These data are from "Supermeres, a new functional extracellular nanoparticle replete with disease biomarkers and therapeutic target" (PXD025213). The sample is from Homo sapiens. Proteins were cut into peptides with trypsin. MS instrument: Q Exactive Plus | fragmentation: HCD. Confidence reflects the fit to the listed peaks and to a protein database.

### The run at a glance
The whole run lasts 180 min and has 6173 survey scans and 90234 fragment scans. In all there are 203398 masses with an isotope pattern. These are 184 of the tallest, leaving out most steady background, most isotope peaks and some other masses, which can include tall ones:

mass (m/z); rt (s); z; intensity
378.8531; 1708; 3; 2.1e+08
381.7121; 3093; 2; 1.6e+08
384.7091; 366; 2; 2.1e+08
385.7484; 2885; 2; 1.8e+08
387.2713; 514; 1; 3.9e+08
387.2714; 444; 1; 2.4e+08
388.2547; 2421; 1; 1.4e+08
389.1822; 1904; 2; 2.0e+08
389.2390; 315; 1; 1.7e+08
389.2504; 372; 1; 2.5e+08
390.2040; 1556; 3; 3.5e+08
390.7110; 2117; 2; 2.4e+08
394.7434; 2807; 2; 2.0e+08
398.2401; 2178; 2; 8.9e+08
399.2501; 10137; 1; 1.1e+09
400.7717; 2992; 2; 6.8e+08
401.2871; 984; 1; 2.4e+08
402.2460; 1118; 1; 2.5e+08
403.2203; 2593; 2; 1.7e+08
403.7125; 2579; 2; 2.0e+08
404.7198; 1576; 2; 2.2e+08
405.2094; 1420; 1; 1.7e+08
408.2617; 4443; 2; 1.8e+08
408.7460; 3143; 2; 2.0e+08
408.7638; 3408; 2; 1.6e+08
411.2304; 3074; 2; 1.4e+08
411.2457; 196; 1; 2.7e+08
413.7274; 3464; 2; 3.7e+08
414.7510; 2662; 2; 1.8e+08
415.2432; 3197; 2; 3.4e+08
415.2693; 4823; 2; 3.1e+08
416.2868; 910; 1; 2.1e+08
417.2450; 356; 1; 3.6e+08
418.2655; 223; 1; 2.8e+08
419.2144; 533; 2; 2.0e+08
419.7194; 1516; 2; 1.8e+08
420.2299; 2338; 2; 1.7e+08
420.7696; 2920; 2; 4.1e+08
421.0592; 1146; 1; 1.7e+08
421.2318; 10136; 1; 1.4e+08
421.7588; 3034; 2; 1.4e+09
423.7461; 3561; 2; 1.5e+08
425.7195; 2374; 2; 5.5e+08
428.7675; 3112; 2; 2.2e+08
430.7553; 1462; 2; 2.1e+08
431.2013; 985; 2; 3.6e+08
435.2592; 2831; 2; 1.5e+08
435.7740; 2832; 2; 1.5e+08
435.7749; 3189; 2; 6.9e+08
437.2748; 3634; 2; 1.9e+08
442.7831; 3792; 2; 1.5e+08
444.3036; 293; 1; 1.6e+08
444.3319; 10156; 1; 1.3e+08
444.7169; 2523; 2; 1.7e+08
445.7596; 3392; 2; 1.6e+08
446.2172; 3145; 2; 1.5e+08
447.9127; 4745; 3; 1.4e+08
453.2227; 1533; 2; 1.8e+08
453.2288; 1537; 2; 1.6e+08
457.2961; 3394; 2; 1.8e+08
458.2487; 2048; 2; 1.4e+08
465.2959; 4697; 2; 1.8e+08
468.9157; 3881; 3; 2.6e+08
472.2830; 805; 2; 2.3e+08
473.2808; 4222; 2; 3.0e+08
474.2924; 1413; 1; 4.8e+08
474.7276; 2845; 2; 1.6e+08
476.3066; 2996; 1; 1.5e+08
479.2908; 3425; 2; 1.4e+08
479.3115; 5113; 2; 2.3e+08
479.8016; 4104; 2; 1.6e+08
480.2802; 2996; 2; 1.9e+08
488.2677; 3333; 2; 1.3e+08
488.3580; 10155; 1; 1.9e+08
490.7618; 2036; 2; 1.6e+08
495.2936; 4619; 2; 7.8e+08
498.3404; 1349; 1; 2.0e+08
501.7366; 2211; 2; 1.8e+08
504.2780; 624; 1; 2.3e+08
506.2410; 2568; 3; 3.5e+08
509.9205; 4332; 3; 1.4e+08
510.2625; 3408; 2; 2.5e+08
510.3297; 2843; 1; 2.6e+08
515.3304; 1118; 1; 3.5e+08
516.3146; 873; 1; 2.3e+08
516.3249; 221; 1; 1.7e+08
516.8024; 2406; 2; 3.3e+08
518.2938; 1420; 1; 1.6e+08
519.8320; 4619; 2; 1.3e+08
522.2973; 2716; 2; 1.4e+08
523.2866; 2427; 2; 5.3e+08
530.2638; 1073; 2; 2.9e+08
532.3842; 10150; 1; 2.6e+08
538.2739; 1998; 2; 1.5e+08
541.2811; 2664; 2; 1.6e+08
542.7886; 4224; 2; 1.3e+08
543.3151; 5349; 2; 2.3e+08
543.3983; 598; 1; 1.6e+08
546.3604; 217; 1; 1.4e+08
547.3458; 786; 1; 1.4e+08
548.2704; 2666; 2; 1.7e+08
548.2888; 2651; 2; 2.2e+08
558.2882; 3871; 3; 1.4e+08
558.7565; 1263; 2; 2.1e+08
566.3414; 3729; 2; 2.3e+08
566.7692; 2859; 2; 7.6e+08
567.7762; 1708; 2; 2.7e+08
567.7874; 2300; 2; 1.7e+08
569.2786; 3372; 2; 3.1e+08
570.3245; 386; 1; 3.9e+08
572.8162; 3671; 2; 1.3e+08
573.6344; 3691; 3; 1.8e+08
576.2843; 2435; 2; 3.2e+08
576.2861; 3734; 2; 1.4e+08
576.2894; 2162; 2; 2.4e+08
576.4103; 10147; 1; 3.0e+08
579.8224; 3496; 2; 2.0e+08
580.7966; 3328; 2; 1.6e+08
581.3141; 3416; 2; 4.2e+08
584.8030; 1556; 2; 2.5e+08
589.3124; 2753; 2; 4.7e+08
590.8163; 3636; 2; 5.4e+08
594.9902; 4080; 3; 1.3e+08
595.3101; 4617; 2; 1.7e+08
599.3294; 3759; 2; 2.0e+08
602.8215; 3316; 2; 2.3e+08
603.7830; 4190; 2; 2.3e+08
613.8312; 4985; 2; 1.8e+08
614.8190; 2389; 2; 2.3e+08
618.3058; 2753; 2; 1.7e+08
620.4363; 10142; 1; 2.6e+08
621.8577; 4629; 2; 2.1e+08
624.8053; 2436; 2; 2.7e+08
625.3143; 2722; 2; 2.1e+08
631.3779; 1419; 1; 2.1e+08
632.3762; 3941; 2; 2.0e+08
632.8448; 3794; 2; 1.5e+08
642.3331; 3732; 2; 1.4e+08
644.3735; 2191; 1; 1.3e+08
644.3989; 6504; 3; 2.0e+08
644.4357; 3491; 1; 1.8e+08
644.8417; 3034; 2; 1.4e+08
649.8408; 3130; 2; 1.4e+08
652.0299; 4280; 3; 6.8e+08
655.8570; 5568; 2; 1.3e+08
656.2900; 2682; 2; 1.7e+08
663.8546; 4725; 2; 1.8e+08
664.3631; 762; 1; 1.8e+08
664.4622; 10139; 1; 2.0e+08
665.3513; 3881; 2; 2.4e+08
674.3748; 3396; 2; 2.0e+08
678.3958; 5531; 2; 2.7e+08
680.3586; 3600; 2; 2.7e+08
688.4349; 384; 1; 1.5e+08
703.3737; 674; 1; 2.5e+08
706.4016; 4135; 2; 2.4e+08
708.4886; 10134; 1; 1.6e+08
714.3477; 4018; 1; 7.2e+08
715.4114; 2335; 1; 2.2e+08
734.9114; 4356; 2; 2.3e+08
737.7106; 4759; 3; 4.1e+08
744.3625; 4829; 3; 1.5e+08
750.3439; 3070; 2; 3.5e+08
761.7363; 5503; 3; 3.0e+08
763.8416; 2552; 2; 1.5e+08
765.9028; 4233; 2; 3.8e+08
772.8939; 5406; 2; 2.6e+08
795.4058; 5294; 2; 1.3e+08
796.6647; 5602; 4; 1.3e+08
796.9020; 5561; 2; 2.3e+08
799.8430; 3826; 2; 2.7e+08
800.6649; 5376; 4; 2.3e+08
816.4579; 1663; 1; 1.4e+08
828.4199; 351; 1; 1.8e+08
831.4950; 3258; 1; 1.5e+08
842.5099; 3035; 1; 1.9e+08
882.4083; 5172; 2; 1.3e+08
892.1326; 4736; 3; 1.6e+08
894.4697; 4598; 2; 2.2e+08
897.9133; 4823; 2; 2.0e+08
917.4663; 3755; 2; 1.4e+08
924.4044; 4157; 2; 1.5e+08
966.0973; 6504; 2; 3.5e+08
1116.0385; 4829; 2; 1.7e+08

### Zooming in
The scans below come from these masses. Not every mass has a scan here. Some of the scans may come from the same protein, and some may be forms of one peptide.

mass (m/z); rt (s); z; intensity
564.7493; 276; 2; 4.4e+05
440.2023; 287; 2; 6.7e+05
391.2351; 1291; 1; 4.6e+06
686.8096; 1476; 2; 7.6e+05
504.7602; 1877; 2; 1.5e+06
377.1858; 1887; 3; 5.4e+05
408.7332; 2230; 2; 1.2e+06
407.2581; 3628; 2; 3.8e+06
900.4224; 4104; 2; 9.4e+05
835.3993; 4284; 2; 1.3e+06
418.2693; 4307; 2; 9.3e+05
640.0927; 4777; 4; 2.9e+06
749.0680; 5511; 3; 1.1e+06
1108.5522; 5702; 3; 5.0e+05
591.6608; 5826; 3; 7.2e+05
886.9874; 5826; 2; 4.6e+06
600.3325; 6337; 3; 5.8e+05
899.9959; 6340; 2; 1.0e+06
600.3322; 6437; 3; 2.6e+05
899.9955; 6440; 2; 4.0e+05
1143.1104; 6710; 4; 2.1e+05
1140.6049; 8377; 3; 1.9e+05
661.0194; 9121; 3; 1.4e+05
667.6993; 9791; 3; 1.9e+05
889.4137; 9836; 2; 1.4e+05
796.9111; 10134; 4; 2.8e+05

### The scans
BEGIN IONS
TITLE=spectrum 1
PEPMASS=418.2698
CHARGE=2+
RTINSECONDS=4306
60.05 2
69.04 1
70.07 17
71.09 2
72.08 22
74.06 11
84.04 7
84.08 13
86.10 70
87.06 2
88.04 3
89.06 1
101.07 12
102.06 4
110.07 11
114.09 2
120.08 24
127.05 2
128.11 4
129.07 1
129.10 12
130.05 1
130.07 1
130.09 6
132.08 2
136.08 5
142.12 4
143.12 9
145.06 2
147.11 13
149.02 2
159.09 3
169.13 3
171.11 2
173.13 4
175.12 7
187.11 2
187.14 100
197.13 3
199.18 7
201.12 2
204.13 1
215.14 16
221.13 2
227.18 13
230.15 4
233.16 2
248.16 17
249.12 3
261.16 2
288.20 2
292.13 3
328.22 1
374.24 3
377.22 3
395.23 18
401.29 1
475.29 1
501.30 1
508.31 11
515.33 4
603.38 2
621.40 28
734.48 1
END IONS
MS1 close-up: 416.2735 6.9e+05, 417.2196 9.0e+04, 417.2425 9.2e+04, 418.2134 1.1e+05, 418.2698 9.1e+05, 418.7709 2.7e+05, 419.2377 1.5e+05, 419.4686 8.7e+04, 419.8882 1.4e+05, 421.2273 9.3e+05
ID: TIILFTK
Confidence: 99%
What each peak is:
147.11 → y1
248.16 → y2
395.23 → y3
508.31 → y4
621.40 → y5
734.48 → y6
215.14 → b2
328.22 → b3
129.10 → y1-H2O
130.09 → y1-NH3
230.15 → y2-H2O
377.22 → y3-H2O
603.38 → y5-H2O
197.13 → b2-H2O
74.06 → a1
187.14 → a2
199.18 → int II-CO
221.13 → int FT-CO
227.18 → int II
233.16 → int LF-CO
249.12 → int FT
261.16 → int LF
374.24 → int ILF
475.29 → int ILFT
84.08 → Imm-K-NH3
86.10 → Imm-L/I
120.08 → Imm-F

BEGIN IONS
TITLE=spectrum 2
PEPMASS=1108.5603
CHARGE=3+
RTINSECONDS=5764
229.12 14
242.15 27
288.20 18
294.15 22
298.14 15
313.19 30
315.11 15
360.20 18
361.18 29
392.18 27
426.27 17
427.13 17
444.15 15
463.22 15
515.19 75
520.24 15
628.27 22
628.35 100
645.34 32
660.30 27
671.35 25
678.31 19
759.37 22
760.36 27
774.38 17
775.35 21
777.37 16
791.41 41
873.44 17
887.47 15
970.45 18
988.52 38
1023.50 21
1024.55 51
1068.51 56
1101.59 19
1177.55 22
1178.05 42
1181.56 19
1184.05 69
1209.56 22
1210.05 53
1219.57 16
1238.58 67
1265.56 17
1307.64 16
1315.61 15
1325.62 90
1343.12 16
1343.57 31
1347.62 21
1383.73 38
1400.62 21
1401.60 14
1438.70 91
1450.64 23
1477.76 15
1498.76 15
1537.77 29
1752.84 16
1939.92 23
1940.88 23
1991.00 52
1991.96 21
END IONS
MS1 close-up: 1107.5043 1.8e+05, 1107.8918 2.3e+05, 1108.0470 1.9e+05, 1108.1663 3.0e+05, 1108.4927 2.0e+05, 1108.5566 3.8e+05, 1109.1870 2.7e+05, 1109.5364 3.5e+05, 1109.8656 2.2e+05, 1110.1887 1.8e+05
ID: WTTNTGPTPHQTPYQLDPANITLEPMEIR isolated at M+2
Confidence: 55%
Runners-up: WTTN[+0.9840]TGPTPHQTPYQLDPANITLEPMEIR isolated at M+1, 25%
What each peak is for the leading candidate:
288.20 → y2
645.34 → y5
774.38 → y6
887.47 → y7
988.52 → y8
1101.59 → y9
1383.73 → y12
1498.76 → y13
1209.56 → b22-NH3^2+
361.18 → a3

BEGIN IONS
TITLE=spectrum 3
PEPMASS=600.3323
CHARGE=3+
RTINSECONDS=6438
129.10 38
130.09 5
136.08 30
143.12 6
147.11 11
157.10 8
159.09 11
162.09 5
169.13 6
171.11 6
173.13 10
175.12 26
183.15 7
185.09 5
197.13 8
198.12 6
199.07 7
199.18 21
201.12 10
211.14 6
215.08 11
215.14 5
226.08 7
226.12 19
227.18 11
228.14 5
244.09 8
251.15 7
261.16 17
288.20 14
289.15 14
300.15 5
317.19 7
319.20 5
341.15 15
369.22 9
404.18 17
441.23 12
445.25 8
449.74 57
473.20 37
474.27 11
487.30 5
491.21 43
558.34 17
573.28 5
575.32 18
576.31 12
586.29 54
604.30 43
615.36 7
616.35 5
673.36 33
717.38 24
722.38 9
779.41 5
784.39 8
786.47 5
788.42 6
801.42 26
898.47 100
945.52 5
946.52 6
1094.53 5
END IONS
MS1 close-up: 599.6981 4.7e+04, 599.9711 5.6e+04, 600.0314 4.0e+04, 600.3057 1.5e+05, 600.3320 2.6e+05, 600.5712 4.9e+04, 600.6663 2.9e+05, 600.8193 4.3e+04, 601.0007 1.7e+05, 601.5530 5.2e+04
ID: [+26.0157]-VYDSLLALPQDLQAAR
Confidence: 90%
What each peak is:
175.12 → y1
317.19 → y3
445.25 → y4
673.36 → y6
801.42 → y7
898.47 → y8
449.74 → y8^2+
289.15 → b2
404.18 → b3
491.21 → b4
604.30 → b5
717.38 → b6
788.42 → b7
784.39 → y7-NH3
441.23 → y8-NH3^2+
473.20 → b4-H2O
586.29 → b5-H2O
261.16 → a2
173.13 → int SL-CO
183.15 → int LP-CO
198.12 → int PQ-CO
199.18 → int LL-CO
201.12 → int SL
211.14 → int LP
226.12 → int PQ
227.18 → int LL
244.09 → int QD
341.15 → int PQD
136.08 → Imm-Y

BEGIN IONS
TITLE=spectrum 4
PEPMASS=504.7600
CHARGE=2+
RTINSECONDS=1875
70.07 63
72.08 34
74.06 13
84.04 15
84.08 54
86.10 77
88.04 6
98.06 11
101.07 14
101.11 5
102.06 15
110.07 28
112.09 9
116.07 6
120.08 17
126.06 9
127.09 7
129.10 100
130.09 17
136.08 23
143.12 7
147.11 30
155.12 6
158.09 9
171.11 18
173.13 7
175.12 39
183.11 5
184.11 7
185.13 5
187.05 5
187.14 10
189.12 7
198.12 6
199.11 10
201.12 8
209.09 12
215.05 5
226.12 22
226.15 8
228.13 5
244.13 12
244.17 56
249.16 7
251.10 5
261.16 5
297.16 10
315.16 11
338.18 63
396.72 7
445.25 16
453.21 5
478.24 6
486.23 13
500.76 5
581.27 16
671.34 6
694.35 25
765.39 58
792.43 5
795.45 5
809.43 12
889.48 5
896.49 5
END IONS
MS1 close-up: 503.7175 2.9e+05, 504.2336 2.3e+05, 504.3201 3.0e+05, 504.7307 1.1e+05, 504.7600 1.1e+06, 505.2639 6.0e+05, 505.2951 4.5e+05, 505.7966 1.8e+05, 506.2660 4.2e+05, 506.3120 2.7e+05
ID: DKALQDYR
Confidence: 99%
What each peak is:
175.12 → y1
338.18 → y2
453.21 → y3
581.27 → y4
694.35 → y5
765.39 → y6
244.13 → b2
315.16 → b3
671.34 → b6
158.09 → y1-NH3
226.12 → b2-H2O
297.16 → b3-H2O
88.04 → a1
84.04 → Imm-Q-NH3
84.08 → Imm-K-NH3
86.10 → Imm-L/I
101.07 → Imm-Q
101.11 → Imm-K
112.09 → Imm-R-NH3
136.08 → Imm-Y

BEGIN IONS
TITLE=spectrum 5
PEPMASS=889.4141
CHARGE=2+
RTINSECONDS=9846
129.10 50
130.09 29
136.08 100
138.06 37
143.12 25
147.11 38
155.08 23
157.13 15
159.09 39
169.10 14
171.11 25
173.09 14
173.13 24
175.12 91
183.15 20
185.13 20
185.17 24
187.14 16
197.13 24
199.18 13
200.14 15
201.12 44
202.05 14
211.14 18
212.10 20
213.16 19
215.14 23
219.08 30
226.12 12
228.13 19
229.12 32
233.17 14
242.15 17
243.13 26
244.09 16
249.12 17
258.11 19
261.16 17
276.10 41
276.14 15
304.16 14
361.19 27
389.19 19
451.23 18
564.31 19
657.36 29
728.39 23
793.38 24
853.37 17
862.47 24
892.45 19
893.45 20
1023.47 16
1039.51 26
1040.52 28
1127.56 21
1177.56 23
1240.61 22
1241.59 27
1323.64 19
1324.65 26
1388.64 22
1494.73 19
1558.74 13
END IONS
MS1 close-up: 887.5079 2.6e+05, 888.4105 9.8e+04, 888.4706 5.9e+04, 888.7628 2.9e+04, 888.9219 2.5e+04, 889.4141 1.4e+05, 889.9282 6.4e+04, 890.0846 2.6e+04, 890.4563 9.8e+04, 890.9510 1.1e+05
ID: no confident match

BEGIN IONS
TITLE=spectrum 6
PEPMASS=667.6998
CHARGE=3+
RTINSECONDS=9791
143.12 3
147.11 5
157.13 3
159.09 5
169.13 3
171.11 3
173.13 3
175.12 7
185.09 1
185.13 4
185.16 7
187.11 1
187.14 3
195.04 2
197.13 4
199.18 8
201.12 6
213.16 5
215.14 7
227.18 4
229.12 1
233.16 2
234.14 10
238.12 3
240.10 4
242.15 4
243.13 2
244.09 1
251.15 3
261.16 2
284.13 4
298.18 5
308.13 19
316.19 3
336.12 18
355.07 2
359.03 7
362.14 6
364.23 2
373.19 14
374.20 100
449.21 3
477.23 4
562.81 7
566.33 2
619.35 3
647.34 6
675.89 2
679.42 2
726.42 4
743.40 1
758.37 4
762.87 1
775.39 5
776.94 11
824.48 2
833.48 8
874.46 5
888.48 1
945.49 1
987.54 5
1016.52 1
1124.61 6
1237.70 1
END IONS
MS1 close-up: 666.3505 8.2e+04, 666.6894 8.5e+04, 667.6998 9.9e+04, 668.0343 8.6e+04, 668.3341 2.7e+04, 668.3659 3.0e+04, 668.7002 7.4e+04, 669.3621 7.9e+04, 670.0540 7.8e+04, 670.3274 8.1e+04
ID: C[+47.9847]AILTTLIHLVQGLGADSK
Confidence: 85%
What each peak is:
147.11 → y1
234.14 → y2
477.23 → y5
647.34 → y7
775.39 → y8
874.46 → y9
987.54 → y10
1124.61 → y11
562.81 → y11^2+
1237.70 → y12
619.35 → y12^2+
675.89 → y13^2+
726.42 → y14^2+
776.94 → y15^2+
833.48 → y16^2+
336.12 → b3
449.21 → b4
758.37 → y8-NH3
824.48 → y16-H2O^2+
195.04 → a2
308.13 → a3
242.15 → int LGA
244.09 → int GAD
298.18 → int LTT-H2O
316.19 → int LTT
364.23 → int LIH

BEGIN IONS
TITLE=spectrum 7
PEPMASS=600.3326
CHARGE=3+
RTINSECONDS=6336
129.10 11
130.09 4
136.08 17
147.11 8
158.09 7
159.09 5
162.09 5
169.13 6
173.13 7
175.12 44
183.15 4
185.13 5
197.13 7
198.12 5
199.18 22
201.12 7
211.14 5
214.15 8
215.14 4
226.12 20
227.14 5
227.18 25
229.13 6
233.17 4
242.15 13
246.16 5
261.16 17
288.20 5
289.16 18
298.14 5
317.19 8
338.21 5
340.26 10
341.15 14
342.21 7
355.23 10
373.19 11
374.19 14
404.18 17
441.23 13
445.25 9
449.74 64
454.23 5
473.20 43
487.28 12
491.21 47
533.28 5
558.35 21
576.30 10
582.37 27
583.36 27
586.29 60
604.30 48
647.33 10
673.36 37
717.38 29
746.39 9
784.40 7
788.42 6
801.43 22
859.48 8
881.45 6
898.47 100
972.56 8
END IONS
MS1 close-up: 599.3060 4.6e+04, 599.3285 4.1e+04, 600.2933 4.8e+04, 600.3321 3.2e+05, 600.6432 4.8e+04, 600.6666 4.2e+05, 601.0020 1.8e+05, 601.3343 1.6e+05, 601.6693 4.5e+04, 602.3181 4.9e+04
Same precursor as scan 3, but 2 min earlier. Shared peaks include that scan's b7, y1, y3, y4, y6, y7, y8 and y8^2+.
ID: [+26.0157]-VYDSLLALPQDLQAAR
Confidence: 90%
What each peak is:
175.12 → y1
246.16 → y2
317.19 → y3
445.25 → y4
673.36 → y6
801.43 → y7
898.47 → y8
449.74 → y8^2+
289.16 → b2
404.18 → b3
491.21 → b4
604.30 → b5
717.38 → b6
788.42 → b7
158.09 → y1-NH3
229.13 → y2-NH3
784.40 → y7-NH3
881.45 → y8-NH3
441.23 → y8-NH3^2+
533.28 → y10-NH3^2+
473.20 → b4-H2O
586.29 → b5-H2O
261.16 → a2
576.30 → a5
173.13 → int SL-CO
183.15 → int LP-CO
185.13 → int LA
198.12 → int PQ-CO
199.18 → int LL-CO
201.12 → int SL
211.14 → int LP
214.15 → int LQ-CO
226.12 → int PQ
227.18 → int LL
242.15 → int LQ
341.15 → int PQD
454.23 → int LPQD
136.08 → Imm-Y

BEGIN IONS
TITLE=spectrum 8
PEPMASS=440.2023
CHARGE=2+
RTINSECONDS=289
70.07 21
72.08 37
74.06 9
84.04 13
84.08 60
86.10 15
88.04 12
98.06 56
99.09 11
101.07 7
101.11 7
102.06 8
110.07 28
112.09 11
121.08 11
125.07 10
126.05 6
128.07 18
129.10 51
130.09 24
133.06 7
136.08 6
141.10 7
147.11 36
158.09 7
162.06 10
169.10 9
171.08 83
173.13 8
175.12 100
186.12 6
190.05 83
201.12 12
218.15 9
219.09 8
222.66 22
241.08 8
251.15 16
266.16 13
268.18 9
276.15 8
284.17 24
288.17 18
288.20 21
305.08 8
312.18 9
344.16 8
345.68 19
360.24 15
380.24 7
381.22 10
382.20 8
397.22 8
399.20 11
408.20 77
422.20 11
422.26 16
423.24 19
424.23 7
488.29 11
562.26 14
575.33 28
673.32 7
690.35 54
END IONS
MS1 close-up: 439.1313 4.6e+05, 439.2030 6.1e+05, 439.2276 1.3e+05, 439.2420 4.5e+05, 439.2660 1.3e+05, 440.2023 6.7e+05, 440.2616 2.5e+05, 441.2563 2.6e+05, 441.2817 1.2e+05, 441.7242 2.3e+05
ID: [+42.0106]-M[+15.9949]DSQGRK
Confidence: 99%
What each peak is:
147.11 → y1
360.24 → y3
488.29 → y4
575.33 → y5
288.17 → y5^2+
690.35 → y6
345.68 → y6^2+
190.05 → b1
305.08 → b2
129.10 → y1-H2O
130.09 → y1-NH3
673.32 → y6-NH3
241.08 → b2-CH4SO
162.06 → a1
408.20 → parent-CH4SO^2+
84.04 → Imm-Q-NH3
84.08 → Imm-K-NH3
88.04 → Imm-D
101.07 → Imm-Q
101.11 → Imm-K
112.09 → Imm-R-NH3

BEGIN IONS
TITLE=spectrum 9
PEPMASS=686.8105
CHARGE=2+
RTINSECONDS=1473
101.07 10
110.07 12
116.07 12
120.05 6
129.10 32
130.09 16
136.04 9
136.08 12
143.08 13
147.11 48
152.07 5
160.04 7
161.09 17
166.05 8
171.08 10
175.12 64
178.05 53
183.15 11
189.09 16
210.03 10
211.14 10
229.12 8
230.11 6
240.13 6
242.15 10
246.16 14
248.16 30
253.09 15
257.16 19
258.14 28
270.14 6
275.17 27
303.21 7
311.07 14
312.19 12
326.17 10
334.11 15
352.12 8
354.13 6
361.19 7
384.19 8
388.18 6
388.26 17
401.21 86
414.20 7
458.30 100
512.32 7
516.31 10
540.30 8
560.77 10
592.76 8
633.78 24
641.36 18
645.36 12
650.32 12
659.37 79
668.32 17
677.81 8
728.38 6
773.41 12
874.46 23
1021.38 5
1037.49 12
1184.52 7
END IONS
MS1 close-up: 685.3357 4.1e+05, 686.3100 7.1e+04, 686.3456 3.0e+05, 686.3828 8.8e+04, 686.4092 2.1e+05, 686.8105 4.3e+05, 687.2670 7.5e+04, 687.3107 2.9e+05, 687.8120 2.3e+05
ID: STM[+15.9949]M[+31.9898]TQEQIQK
Confidence: 90%
What each peak is:
147.11 → y1
275.17 → y2
388.26 → y3
516.31 → y4
645.36 → y5
773.41 → y6
874.46 → y7
1037.49 → y8
1184.52 → y9
592.76 → y9^2+
189.09 → b2
129.10 → y1-H2O
130.09 → y1-NH3
257.16 → y2-H2O
258.14 → y2-NH3
560.77 → y9-CH4SO^2+
171.08 → b2-H2O
161.09 → a2
101.07 → Imm-Q

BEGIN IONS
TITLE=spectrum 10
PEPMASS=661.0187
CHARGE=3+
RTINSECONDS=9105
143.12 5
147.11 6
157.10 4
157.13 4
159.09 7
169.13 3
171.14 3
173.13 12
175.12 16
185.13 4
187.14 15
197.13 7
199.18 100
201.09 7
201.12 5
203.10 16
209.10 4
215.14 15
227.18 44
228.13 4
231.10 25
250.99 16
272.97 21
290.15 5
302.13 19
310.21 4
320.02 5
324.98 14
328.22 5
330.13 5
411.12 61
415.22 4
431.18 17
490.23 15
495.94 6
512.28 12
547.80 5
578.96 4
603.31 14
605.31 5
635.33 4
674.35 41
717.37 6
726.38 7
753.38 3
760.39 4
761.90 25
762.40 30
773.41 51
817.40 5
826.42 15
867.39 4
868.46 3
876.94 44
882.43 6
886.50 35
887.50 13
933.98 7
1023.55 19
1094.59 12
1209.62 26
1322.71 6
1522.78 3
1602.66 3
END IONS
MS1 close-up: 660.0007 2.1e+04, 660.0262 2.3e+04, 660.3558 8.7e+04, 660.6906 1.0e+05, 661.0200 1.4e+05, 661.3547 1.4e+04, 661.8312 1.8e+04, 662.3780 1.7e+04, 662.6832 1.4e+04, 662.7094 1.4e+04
ID: not identified

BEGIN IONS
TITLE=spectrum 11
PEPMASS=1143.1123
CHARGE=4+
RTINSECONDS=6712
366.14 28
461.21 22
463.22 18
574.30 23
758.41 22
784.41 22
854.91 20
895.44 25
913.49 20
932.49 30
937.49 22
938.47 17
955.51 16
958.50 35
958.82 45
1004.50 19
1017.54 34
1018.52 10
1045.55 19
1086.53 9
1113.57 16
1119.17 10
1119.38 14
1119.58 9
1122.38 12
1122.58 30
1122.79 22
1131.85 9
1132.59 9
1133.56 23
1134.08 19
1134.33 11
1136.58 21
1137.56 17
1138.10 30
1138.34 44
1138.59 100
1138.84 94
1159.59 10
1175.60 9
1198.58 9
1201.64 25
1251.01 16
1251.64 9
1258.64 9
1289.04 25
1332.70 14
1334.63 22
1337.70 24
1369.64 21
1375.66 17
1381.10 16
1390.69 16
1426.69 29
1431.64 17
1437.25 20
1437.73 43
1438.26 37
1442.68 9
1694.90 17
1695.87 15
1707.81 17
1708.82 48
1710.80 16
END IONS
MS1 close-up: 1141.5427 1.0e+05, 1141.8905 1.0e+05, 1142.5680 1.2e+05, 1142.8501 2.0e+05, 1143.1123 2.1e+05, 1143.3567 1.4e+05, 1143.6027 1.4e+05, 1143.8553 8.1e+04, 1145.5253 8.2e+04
ID: not identified

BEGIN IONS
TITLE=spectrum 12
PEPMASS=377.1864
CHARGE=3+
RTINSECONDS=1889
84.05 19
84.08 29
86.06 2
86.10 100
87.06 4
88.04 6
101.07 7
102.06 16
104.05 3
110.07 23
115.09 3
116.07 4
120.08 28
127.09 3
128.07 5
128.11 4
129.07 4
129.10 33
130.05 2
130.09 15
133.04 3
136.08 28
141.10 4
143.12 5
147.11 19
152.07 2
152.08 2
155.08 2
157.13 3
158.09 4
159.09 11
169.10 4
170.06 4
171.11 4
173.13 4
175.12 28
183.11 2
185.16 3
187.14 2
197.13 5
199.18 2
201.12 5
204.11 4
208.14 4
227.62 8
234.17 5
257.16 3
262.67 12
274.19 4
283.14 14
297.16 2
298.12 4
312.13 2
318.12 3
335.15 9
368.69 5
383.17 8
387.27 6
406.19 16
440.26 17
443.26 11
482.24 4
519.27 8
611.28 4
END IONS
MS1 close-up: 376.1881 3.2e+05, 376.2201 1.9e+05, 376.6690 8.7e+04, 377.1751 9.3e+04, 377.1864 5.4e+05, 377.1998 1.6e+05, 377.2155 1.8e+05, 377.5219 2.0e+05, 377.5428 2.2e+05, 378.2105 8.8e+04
ID: SSHAVELAC[+57.0215]R
Confidence: 99%
What each peak is:
175.12 → y1
335.15 → y2
406.19 → y3
519.27 → y4
312.13 → b3
383.17 → b4
482.24 → b5
611.28 → b6
158.09 → y1-NH3
318.12 → y2-NH3
84.05 → Imm-E-H2O
86.10 → Imm-L/I
102.06 → Imm-E
110.07 → Imm-H
133.04 → Imm-C(cam)

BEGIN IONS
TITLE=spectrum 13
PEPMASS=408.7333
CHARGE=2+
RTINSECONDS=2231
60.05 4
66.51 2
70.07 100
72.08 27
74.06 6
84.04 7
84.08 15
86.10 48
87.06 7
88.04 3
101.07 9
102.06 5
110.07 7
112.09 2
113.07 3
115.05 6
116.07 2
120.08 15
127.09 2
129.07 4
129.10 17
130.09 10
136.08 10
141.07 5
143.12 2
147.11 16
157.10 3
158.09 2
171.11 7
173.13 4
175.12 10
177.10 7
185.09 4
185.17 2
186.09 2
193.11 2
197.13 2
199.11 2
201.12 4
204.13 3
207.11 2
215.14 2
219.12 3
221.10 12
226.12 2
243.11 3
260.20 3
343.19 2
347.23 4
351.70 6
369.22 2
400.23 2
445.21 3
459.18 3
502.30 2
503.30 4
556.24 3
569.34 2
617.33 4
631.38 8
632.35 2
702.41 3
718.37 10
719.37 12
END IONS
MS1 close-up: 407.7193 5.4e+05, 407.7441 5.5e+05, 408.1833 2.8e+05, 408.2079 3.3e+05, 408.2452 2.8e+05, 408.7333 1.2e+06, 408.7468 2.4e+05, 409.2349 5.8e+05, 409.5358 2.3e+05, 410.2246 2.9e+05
ID: GGAGNISLK
Confidence: 99%
What each peak is:
147.11 → y1
260.20 → y2
347.23 → y3
631.38 → y6
115.05 → b2
186.09 → b3
243.11 → b4
129.10 → y1-H2O
130.09 → y1-NH3
87.06 → a2
158.09 → a3
60.05 → Imm-S
84.08 → Imm-K-NH3
86.10 → Imm-L/I

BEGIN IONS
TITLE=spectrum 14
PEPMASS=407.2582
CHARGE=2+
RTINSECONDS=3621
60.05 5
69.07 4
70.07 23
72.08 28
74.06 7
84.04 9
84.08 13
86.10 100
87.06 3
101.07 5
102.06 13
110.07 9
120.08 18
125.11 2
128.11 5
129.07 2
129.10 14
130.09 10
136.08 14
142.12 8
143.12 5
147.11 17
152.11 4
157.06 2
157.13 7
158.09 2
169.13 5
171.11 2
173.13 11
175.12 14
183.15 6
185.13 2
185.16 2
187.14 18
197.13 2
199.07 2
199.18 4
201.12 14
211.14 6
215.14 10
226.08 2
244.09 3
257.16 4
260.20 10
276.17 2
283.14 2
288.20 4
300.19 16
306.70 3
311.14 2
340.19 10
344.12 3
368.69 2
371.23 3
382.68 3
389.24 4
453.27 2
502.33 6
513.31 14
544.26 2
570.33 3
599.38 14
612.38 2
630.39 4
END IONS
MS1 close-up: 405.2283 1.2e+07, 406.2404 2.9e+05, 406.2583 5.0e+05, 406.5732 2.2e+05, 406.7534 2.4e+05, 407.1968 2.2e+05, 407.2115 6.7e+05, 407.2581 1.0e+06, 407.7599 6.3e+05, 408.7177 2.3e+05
ID: LTPLELK
Confidence: 98%
What each peak is:
147.11 → y1
260.20 → y2
389.24 → y3
599.38 → y5
300.19 → y5^2+
215.14 → b2
129.10 → y1-H2O
130.09 → y1-NH3
371.23 → y3-H2O
197.13 → b2-H2O
187.14 → a2
183.15 → int PL-CO
211.14 → int PL
340.19 → int PLE
453.27 → int PLEL
70.07 → Imm-P
74.06 → Imm-T
84.04 → Imm-E-H2O
84.08 → Imm-K-NH3
86.10 → Imm-L/I
102.06 → Imm-E

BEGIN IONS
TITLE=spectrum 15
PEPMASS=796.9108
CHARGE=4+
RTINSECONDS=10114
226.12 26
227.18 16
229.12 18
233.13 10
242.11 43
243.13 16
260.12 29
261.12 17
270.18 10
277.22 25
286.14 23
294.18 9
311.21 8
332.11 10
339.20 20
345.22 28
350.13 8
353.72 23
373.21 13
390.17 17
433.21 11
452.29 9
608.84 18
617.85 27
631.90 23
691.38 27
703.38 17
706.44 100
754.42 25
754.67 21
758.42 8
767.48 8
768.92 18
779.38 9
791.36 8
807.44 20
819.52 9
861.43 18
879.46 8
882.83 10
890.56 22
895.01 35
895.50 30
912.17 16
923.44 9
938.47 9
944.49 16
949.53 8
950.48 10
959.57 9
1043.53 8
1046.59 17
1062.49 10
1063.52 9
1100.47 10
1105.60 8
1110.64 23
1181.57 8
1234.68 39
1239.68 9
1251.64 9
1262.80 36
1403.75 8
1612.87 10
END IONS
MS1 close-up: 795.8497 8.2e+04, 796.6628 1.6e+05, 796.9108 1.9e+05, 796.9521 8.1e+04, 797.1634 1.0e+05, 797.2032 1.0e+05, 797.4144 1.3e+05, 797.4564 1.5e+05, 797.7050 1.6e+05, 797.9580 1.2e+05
ID: no confident match

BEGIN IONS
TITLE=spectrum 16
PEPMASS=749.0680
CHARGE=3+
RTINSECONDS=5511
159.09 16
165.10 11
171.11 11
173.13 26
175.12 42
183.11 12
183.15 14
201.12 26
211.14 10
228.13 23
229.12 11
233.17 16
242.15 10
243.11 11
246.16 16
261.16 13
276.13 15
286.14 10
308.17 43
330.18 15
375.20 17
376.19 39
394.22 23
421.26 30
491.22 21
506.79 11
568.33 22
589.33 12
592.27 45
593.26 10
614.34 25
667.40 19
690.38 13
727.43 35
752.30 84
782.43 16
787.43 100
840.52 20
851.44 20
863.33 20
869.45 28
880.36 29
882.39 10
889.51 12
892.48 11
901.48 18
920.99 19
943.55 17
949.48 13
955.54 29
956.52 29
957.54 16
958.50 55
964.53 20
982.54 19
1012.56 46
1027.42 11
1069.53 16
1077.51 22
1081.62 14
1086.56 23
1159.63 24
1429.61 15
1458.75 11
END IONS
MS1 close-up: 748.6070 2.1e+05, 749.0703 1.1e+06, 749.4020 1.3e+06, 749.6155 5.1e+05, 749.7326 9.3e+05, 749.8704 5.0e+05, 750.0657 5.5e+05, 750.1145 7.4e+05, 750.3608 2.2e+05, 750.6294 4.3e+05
ID: RPVGGFLLDGFQGNPTTLEAR
Confidence: 99%
What each peak is:
175.12 → y1
246.16 → y2
375.20 → y3
589.33 → y5
690.38 → y6
787.43 → y7
394.22 → y7^2+
901.48 → y8
958.50 → y9
1086.56 → y10
614.34 → b6
727.43 → b7
840.52 → b8
955.54 → b9
1012.56 → b10
506.79 → b10^2+
1159.63 → b11
1458.75 → b14
1069.53 → y10-NH3
286.14 → int LDG

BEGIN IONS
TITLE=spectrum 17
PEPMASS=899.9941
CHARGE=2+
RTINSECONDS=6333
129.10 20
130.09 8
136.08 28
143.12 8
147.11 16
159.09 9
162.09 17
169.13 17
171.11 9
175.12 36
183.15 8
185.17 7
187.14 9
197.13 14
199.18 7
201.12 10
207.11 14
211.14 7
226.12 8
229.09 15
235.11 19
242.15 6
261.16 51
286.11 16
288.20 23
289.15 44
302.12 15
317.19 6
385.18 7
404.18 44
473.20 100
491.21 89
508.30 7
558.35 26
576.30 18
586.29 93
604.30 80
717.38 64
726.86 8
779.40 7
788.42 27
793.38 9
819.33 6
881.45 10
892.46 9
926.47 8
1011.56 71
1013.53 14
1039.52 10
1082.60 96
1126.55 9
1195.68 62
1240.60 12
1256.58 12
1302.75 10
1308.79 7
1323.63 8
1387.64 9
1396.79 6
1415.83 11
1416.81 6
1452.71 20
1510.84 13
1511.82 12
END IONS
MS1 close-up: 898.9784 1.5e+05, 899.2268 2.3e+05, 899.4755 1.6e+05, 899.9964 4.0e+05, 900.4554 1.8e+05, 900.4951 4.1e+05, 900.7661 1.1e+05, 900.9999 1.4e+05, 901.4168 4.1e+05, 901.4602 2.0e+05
The same neutral mass as scan 3, at another charge, but 2 min earlier. Shared peaks include that scan's b2, b3, b4, b5, b6, b7, y1 and y3.
ID: [+26.0157]-VYDSLLALPQDLQAAR
Confidence: 90%
What each peak is:
175.12 → y1
317.19 → y3
1011.56 → y9
1082.60 → y10
1195.68 → y11
1510.84 → y14
289.15 → b2
404.18 → b3
491.21 → b4
604.30 → b5
717.38 → b6
788.42 → b7
881.45 → y8-NH3
473.20 → b4-H2O
586.29 → b5-H2O
261.16 → a2
576.30 → a5
183.15 → int LP-CO
201.12 → int SL
211.14 → int LP
226.12 → int PQ
242.15 → int LQ
136.08 → Imm-Y

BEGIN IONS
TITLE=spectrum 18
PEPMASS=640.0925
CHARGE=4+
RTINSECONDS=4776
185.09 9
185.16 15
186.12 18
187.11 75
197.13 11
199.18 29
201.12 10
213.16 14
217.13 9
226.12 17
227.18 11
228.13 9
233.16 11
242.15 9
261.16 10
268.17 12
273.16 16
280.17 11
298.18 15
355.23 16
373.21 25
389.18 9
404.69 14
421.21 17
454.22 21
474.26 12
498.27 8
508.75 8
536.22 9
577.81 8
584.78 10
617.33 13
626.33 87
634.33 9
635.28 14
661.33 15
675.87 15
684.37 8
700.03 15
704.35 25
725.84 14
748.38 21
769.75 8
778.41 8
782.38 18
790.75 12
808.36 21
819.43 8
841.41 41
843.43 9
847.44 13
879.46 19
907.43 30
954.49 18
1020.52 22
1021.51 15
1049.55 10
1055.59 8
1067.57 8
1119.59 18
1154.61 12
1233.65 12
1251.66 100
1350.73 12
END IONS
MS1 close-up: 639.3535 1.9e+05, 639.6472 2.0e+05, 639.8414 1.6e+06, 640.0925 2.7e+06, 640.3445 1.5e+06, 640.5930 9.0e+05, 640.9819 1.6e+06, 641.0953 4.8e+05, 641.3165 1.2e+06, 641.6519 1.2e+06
ID: unidentified

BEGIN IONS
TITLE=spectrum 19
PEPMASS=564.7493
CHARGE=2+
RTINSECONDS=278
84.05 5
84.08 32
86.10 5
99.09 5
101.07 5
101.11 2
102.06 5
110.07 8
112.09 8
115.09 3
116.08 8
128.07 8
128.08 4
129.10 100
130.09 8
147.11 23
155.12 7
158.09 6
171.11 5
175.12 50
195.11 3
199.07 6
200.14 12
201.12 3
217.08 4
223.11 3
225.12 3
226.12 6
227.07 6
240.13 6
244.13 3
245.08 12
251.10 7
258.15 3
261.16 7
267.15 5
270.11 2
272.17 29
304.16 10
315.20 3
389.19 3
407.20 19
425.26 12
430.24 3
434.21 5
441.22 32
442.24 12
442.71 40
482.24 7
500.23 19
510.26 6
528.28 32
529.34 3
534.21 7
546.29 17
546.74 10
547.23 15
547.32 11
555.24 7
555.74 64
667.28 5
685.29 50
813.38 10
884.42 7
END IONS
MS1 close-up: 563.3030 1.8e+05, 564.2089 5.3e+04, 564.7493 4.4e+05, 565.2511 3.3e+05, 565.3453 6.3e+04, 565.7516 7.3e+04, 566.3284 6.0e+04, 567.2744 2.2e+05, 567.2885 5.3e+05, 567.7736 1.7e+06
ID: EDAKEDHER
Confidence: 99%
What each peak is:
175.12 → y1
304.16 → y2
441.22 → y3
685.29 → y5
813.38 → y6
407.20 → y6^2+
884.42 → y7
442.71 → y7^2+
500.23 → y8^2+
245.08 → b2
158.09 → y1-NH3
667.28 → y5-H2O
434.21 → y7-NH3^2+
227.07 → b2-H2O
555.24 → b5-H2O
102.06 → a1
217.08 → a2
555.74 → parent-H2O^2+
200.14 → int AK
240.13 → int KE-H2O
258.15 → int KE
84.05 → Imm-E-H2O
84.08 → Imm-K-NH3
101.11 → Imm-K
110.07 → Imm-H
112.09 → Imm-R-NH3

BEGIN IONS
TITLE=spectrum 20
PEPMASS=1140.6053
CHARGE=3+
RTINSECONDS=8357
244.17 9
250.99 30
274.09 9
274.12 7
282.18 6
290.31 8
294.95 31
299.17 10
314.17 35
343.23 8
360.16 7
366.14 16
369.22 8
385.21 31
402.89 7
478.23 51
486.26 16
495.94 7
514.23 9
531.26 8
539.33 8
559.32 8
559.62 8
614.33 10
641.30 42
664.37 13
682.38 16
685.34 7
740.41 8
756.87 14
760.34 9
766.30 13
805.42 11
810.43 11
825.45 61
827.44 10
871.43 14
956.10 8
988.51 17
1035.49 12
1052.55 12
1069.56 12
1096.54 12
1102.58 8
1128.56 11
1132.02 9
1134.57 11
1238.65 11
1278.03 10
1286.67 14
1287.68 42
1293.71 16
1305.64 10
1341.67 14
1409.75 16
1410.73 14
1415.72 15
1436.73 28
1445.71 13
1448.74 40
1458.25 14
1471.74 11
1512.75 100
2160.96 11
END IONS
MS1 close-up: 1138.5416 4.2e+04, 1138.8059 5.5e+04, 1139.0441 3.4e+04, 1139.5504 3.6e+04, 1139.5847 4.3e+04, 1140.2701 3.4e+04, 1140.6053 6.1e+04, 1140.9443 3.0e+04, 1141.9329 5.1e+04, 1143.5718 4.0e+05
ID: ALEAPSIQIQELC[+57.0215]LNIIPTFANLIDYPSM[+15.9949]K isolated at M+1
Confidence: 75%
Runners-up: ALEAPSIQIQELC[+57.0215]LN[+0.9840]IIPTFANLIDYPSM[+15.9949]K, 15%
What each peak is for the leading candidate:
478.23 → y4
641.30 → y5
1096.54 → y9
1512.75 → y13
756.87 → y13^2+
314.17 → b3
385.21 → b4
682.38 → b7
810.43 → b8
1293.71 → b12
1448.74 → y13-CH4SO
664.37 → b7-H2O
1134.57 → parent-NH3^3+
299.17 → int ANL
531.26 → int PTFAN

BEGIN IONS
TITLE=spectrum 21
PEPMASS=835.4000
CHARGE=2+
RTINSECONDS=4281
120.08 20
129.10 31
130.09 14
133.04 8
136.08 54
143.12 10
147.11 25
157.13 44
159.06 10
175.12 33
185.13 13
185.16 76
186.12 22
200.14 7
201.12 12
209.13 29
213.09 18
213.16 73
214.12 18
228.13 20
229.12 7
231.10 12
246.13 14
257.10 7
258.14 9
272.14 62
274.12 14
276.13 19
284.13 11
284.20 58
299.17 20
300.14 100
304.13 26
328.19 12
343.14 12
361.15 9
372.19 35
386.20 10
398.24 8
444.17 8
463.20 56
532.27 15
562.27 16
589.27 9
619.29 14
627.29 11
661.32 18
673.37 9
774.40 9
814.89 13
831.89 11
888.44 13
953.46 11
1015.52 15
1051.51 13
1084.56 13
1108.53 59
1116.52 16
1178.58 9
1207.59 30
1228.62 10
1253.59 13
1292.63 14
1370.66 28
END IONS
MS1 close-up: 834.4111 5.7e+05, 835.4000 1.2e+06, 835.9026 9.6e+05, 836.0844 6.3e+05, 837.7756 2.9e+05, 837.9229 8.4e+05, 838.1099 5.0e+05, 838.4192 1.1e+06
ID: [+26.0157]-LC[+57.0215]YVGYNIEQEQK
Confidence: 90%
What each peak is:
147.11 → y1
532.27 → y4
661.32 → y5
774.40 → y6
888.44 → y7
1051.51 → y8
1108.53 → y9
1207.59 → y10
1370.66 → y11
300.14 → b2
463.20 → b3
562.27 → b4
619.29 → b5
129.10 → y1-H2O
130.09 → y1-NH3
258.14 → y2-NH3
386.20 → y3-H2O
272.14 → a2
133.04 → Imm-C(cam)
136.08 → Imm-Y

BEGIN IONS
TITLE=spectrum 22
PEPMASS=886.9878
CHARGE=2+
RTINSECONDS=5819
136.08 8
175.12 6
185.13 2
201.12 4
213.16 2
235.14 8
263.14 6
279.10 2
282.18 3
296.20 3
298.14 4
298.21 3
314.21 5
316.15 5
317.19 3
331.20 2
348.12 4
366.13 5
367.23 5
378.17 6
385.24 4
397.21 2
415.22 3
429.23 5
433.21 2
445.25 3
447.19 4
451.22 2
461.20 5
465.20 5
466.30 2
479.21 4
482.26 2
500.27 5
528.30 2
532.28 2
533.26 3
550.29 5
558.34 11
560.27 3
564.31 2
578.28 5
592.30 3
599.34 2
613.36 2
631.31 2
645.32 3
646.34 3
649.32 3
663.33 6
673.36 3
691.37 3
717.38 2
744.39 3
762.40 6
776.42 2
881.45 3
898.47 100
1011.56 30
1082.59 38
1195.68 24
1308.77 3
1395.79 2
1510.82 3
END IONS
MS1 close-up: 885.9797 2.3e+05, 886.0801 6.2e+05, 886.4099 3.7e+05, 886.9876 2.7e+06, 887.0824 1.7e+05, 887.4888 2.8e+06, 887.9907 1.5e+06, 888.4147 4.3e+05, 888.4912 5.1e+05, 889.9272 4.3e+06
Against scan 17, this peptide measures about 26.01 Da lighter. Shared peaks include scan 17's y1, y3, y9, y10, y11 and y14. Shifted by that mass: that scan's b2 to 263.14, b3 to 378.17, b4 to 465.20, b5 to 578.28, b6 to 691.37.
ID: VYDSLLALPQDLQAAR
Confidence: 99%
What each peak is:
175.12 → y1
317.19 → y3
445.25 → y4
558.34 → y5
673.36 → y6
898.47 → y8
1011.56 → y9
1082.59 → y10
1195.68 → y11
1308.77 → y12
1395.79 → y13
1510.82 → y14
263.14 → b2
378.17 → b3
465.20 → b4
578.28 → b5
691.37 → b6
762.40 → b7
881.45 → y8-NH3
447.19 → b4-H2O
560.27 → b5-H2O
744.39 → b7-H2O
235.14 → a2
550.29 → a5
185.13 → int LA
201.12 → int SL
279.10 → int YD
282.18 → int ALP
296.20 → int SLL-H2O
298.14 → int DSL-H2O
298.21 → int LLA
314.21 → int SLL
316.15 → int DSL
348.12 → int YDS-H2O
366.13 → int YDS
385.24 → int SLLA
429.23 → int DSLL
479.21 → int YDSL
136.08 → Imm-Y

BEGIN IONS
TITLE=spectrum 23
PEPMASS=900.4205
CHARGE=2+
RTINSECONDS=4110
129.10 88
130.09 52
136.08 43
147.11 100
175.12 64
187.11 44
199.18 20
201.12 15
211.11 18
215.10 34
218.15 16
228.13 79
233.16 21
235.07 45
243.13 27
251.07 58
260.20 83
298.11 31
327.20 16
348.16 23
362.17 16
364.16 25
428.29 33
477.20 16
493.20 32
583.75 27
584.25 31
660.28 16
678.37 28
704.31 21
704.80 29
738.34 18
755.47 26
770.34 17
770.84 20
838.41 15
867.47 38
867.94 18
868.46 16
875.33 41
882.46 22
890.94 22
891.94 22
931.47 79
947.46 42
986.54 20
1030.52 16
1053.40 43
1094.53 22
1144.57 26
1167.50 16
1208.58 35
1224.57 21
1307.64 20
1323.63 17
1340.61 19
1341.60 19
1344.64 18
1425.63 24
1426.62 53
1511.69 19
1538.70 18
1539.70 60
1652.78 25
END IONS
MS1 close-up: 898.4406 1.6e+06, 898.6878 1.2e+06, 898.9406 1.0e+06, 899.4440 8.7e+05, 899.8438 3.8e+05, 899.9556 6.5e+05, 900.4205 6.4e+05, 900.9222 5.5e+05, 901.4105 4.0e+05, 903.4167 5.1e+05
ID: SM[+31.9898]LEVNYPM[+15.9949]ENGIVR
Confidence: 85%
What each peak is:
175.12 → y1
931.47 → y8
1094.53 → y9
1208.58 → y10
1307.64 → y11
251.07 → b2
364.16 → b3
493.20 → b4
867.47 → y8-CH4SO
1144.57 → y10-CH4SO
136.08 → Imm-Y

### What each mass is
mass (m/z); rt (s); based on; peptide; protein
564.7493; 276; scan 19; EDAKEDHER; NUP107
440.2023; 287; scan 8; [+42.0106]-M[+15.9949]DSQGRK; ACTR2
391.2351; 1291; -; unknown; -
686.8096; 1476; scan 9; STM[+15.9949]M[+31.9898]TQEQIQK; MYO6
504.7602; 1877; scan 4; DKALQDYR; PSMC6
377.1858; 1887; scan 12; SSHAVELAC[+57.0215]R; ATXN10
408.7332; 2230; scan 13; GGAGNISLK; POLA2
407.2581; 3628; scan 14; LTPLELK; PAPSS2 (or a close relative)
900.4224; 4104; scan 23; SM[+31.9898]LEVNYPM[+15.9949]ENGIVR; ACTR2
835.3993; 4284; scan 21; [+26.0157]-LC[+57.0215]YVGYNIEQEQK; ACTR2
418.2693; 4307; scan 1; TIILFTK; IPO11
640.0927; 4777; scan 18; unknown; -
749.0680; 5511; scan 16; RPVGGFLLDGFQGNPTTLEAR; QTRT2
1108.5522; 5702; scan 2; WTTNTGPTPHQTPYQLDPANITLEPMEIR isolated at M+2 (uncertain); MAN2B1, if the peptide is right
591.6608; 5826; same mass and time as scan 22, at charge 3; VYDSLLALPQDLQAAR; CLDN3 (or a close relative)
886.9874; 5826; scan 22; VYDSLLALPQDLQAAR; CLDN3 (or a close relative)
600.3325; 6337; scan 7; [+26.0157]-VYDSLLALPQDLQAAR; CLDN3 (or a close relative)
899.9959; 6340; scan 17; [+26.0157]-VYDSLLALPQDLQAAR; CLDN3 (or a close relative)
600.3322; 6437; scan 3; [+26.0157]-VYDSLLALPQDLQAAR; CLDN3 (or a close relative)
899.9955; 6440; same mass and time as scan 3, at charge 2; [+26.0157]-VYDSLLALPQDLQAAR; CLDN3 (or a close relative)
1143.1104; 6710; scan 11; unknown; -
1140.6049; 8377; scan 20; ALEAPSIQIQELC[+57.0215]LNIIPTFANLIDYPSM[+15.9949]K isolated at M+1 (uncertain); SCYL2
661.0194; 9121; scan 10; unknown; -
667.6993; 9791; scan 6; C[+47.9847]AILTTLIHLVQGLGADSK; IPO11
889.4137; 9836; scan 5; unknown; -
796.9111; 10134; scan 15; unknown; -

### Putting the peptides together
- Scans 1 and 6: 2 peptides of Importin-11 (IPO11, Q9UI26). These scans cover residues 269-275 and 621-639 of its 975 residues.
- Scans 8, 21 and 23: 3 peptides of Actin-related protein 2 (ACTR2, P61160). These scans cover residues 1-7, 66-80 and 220-232 of its 394 residues.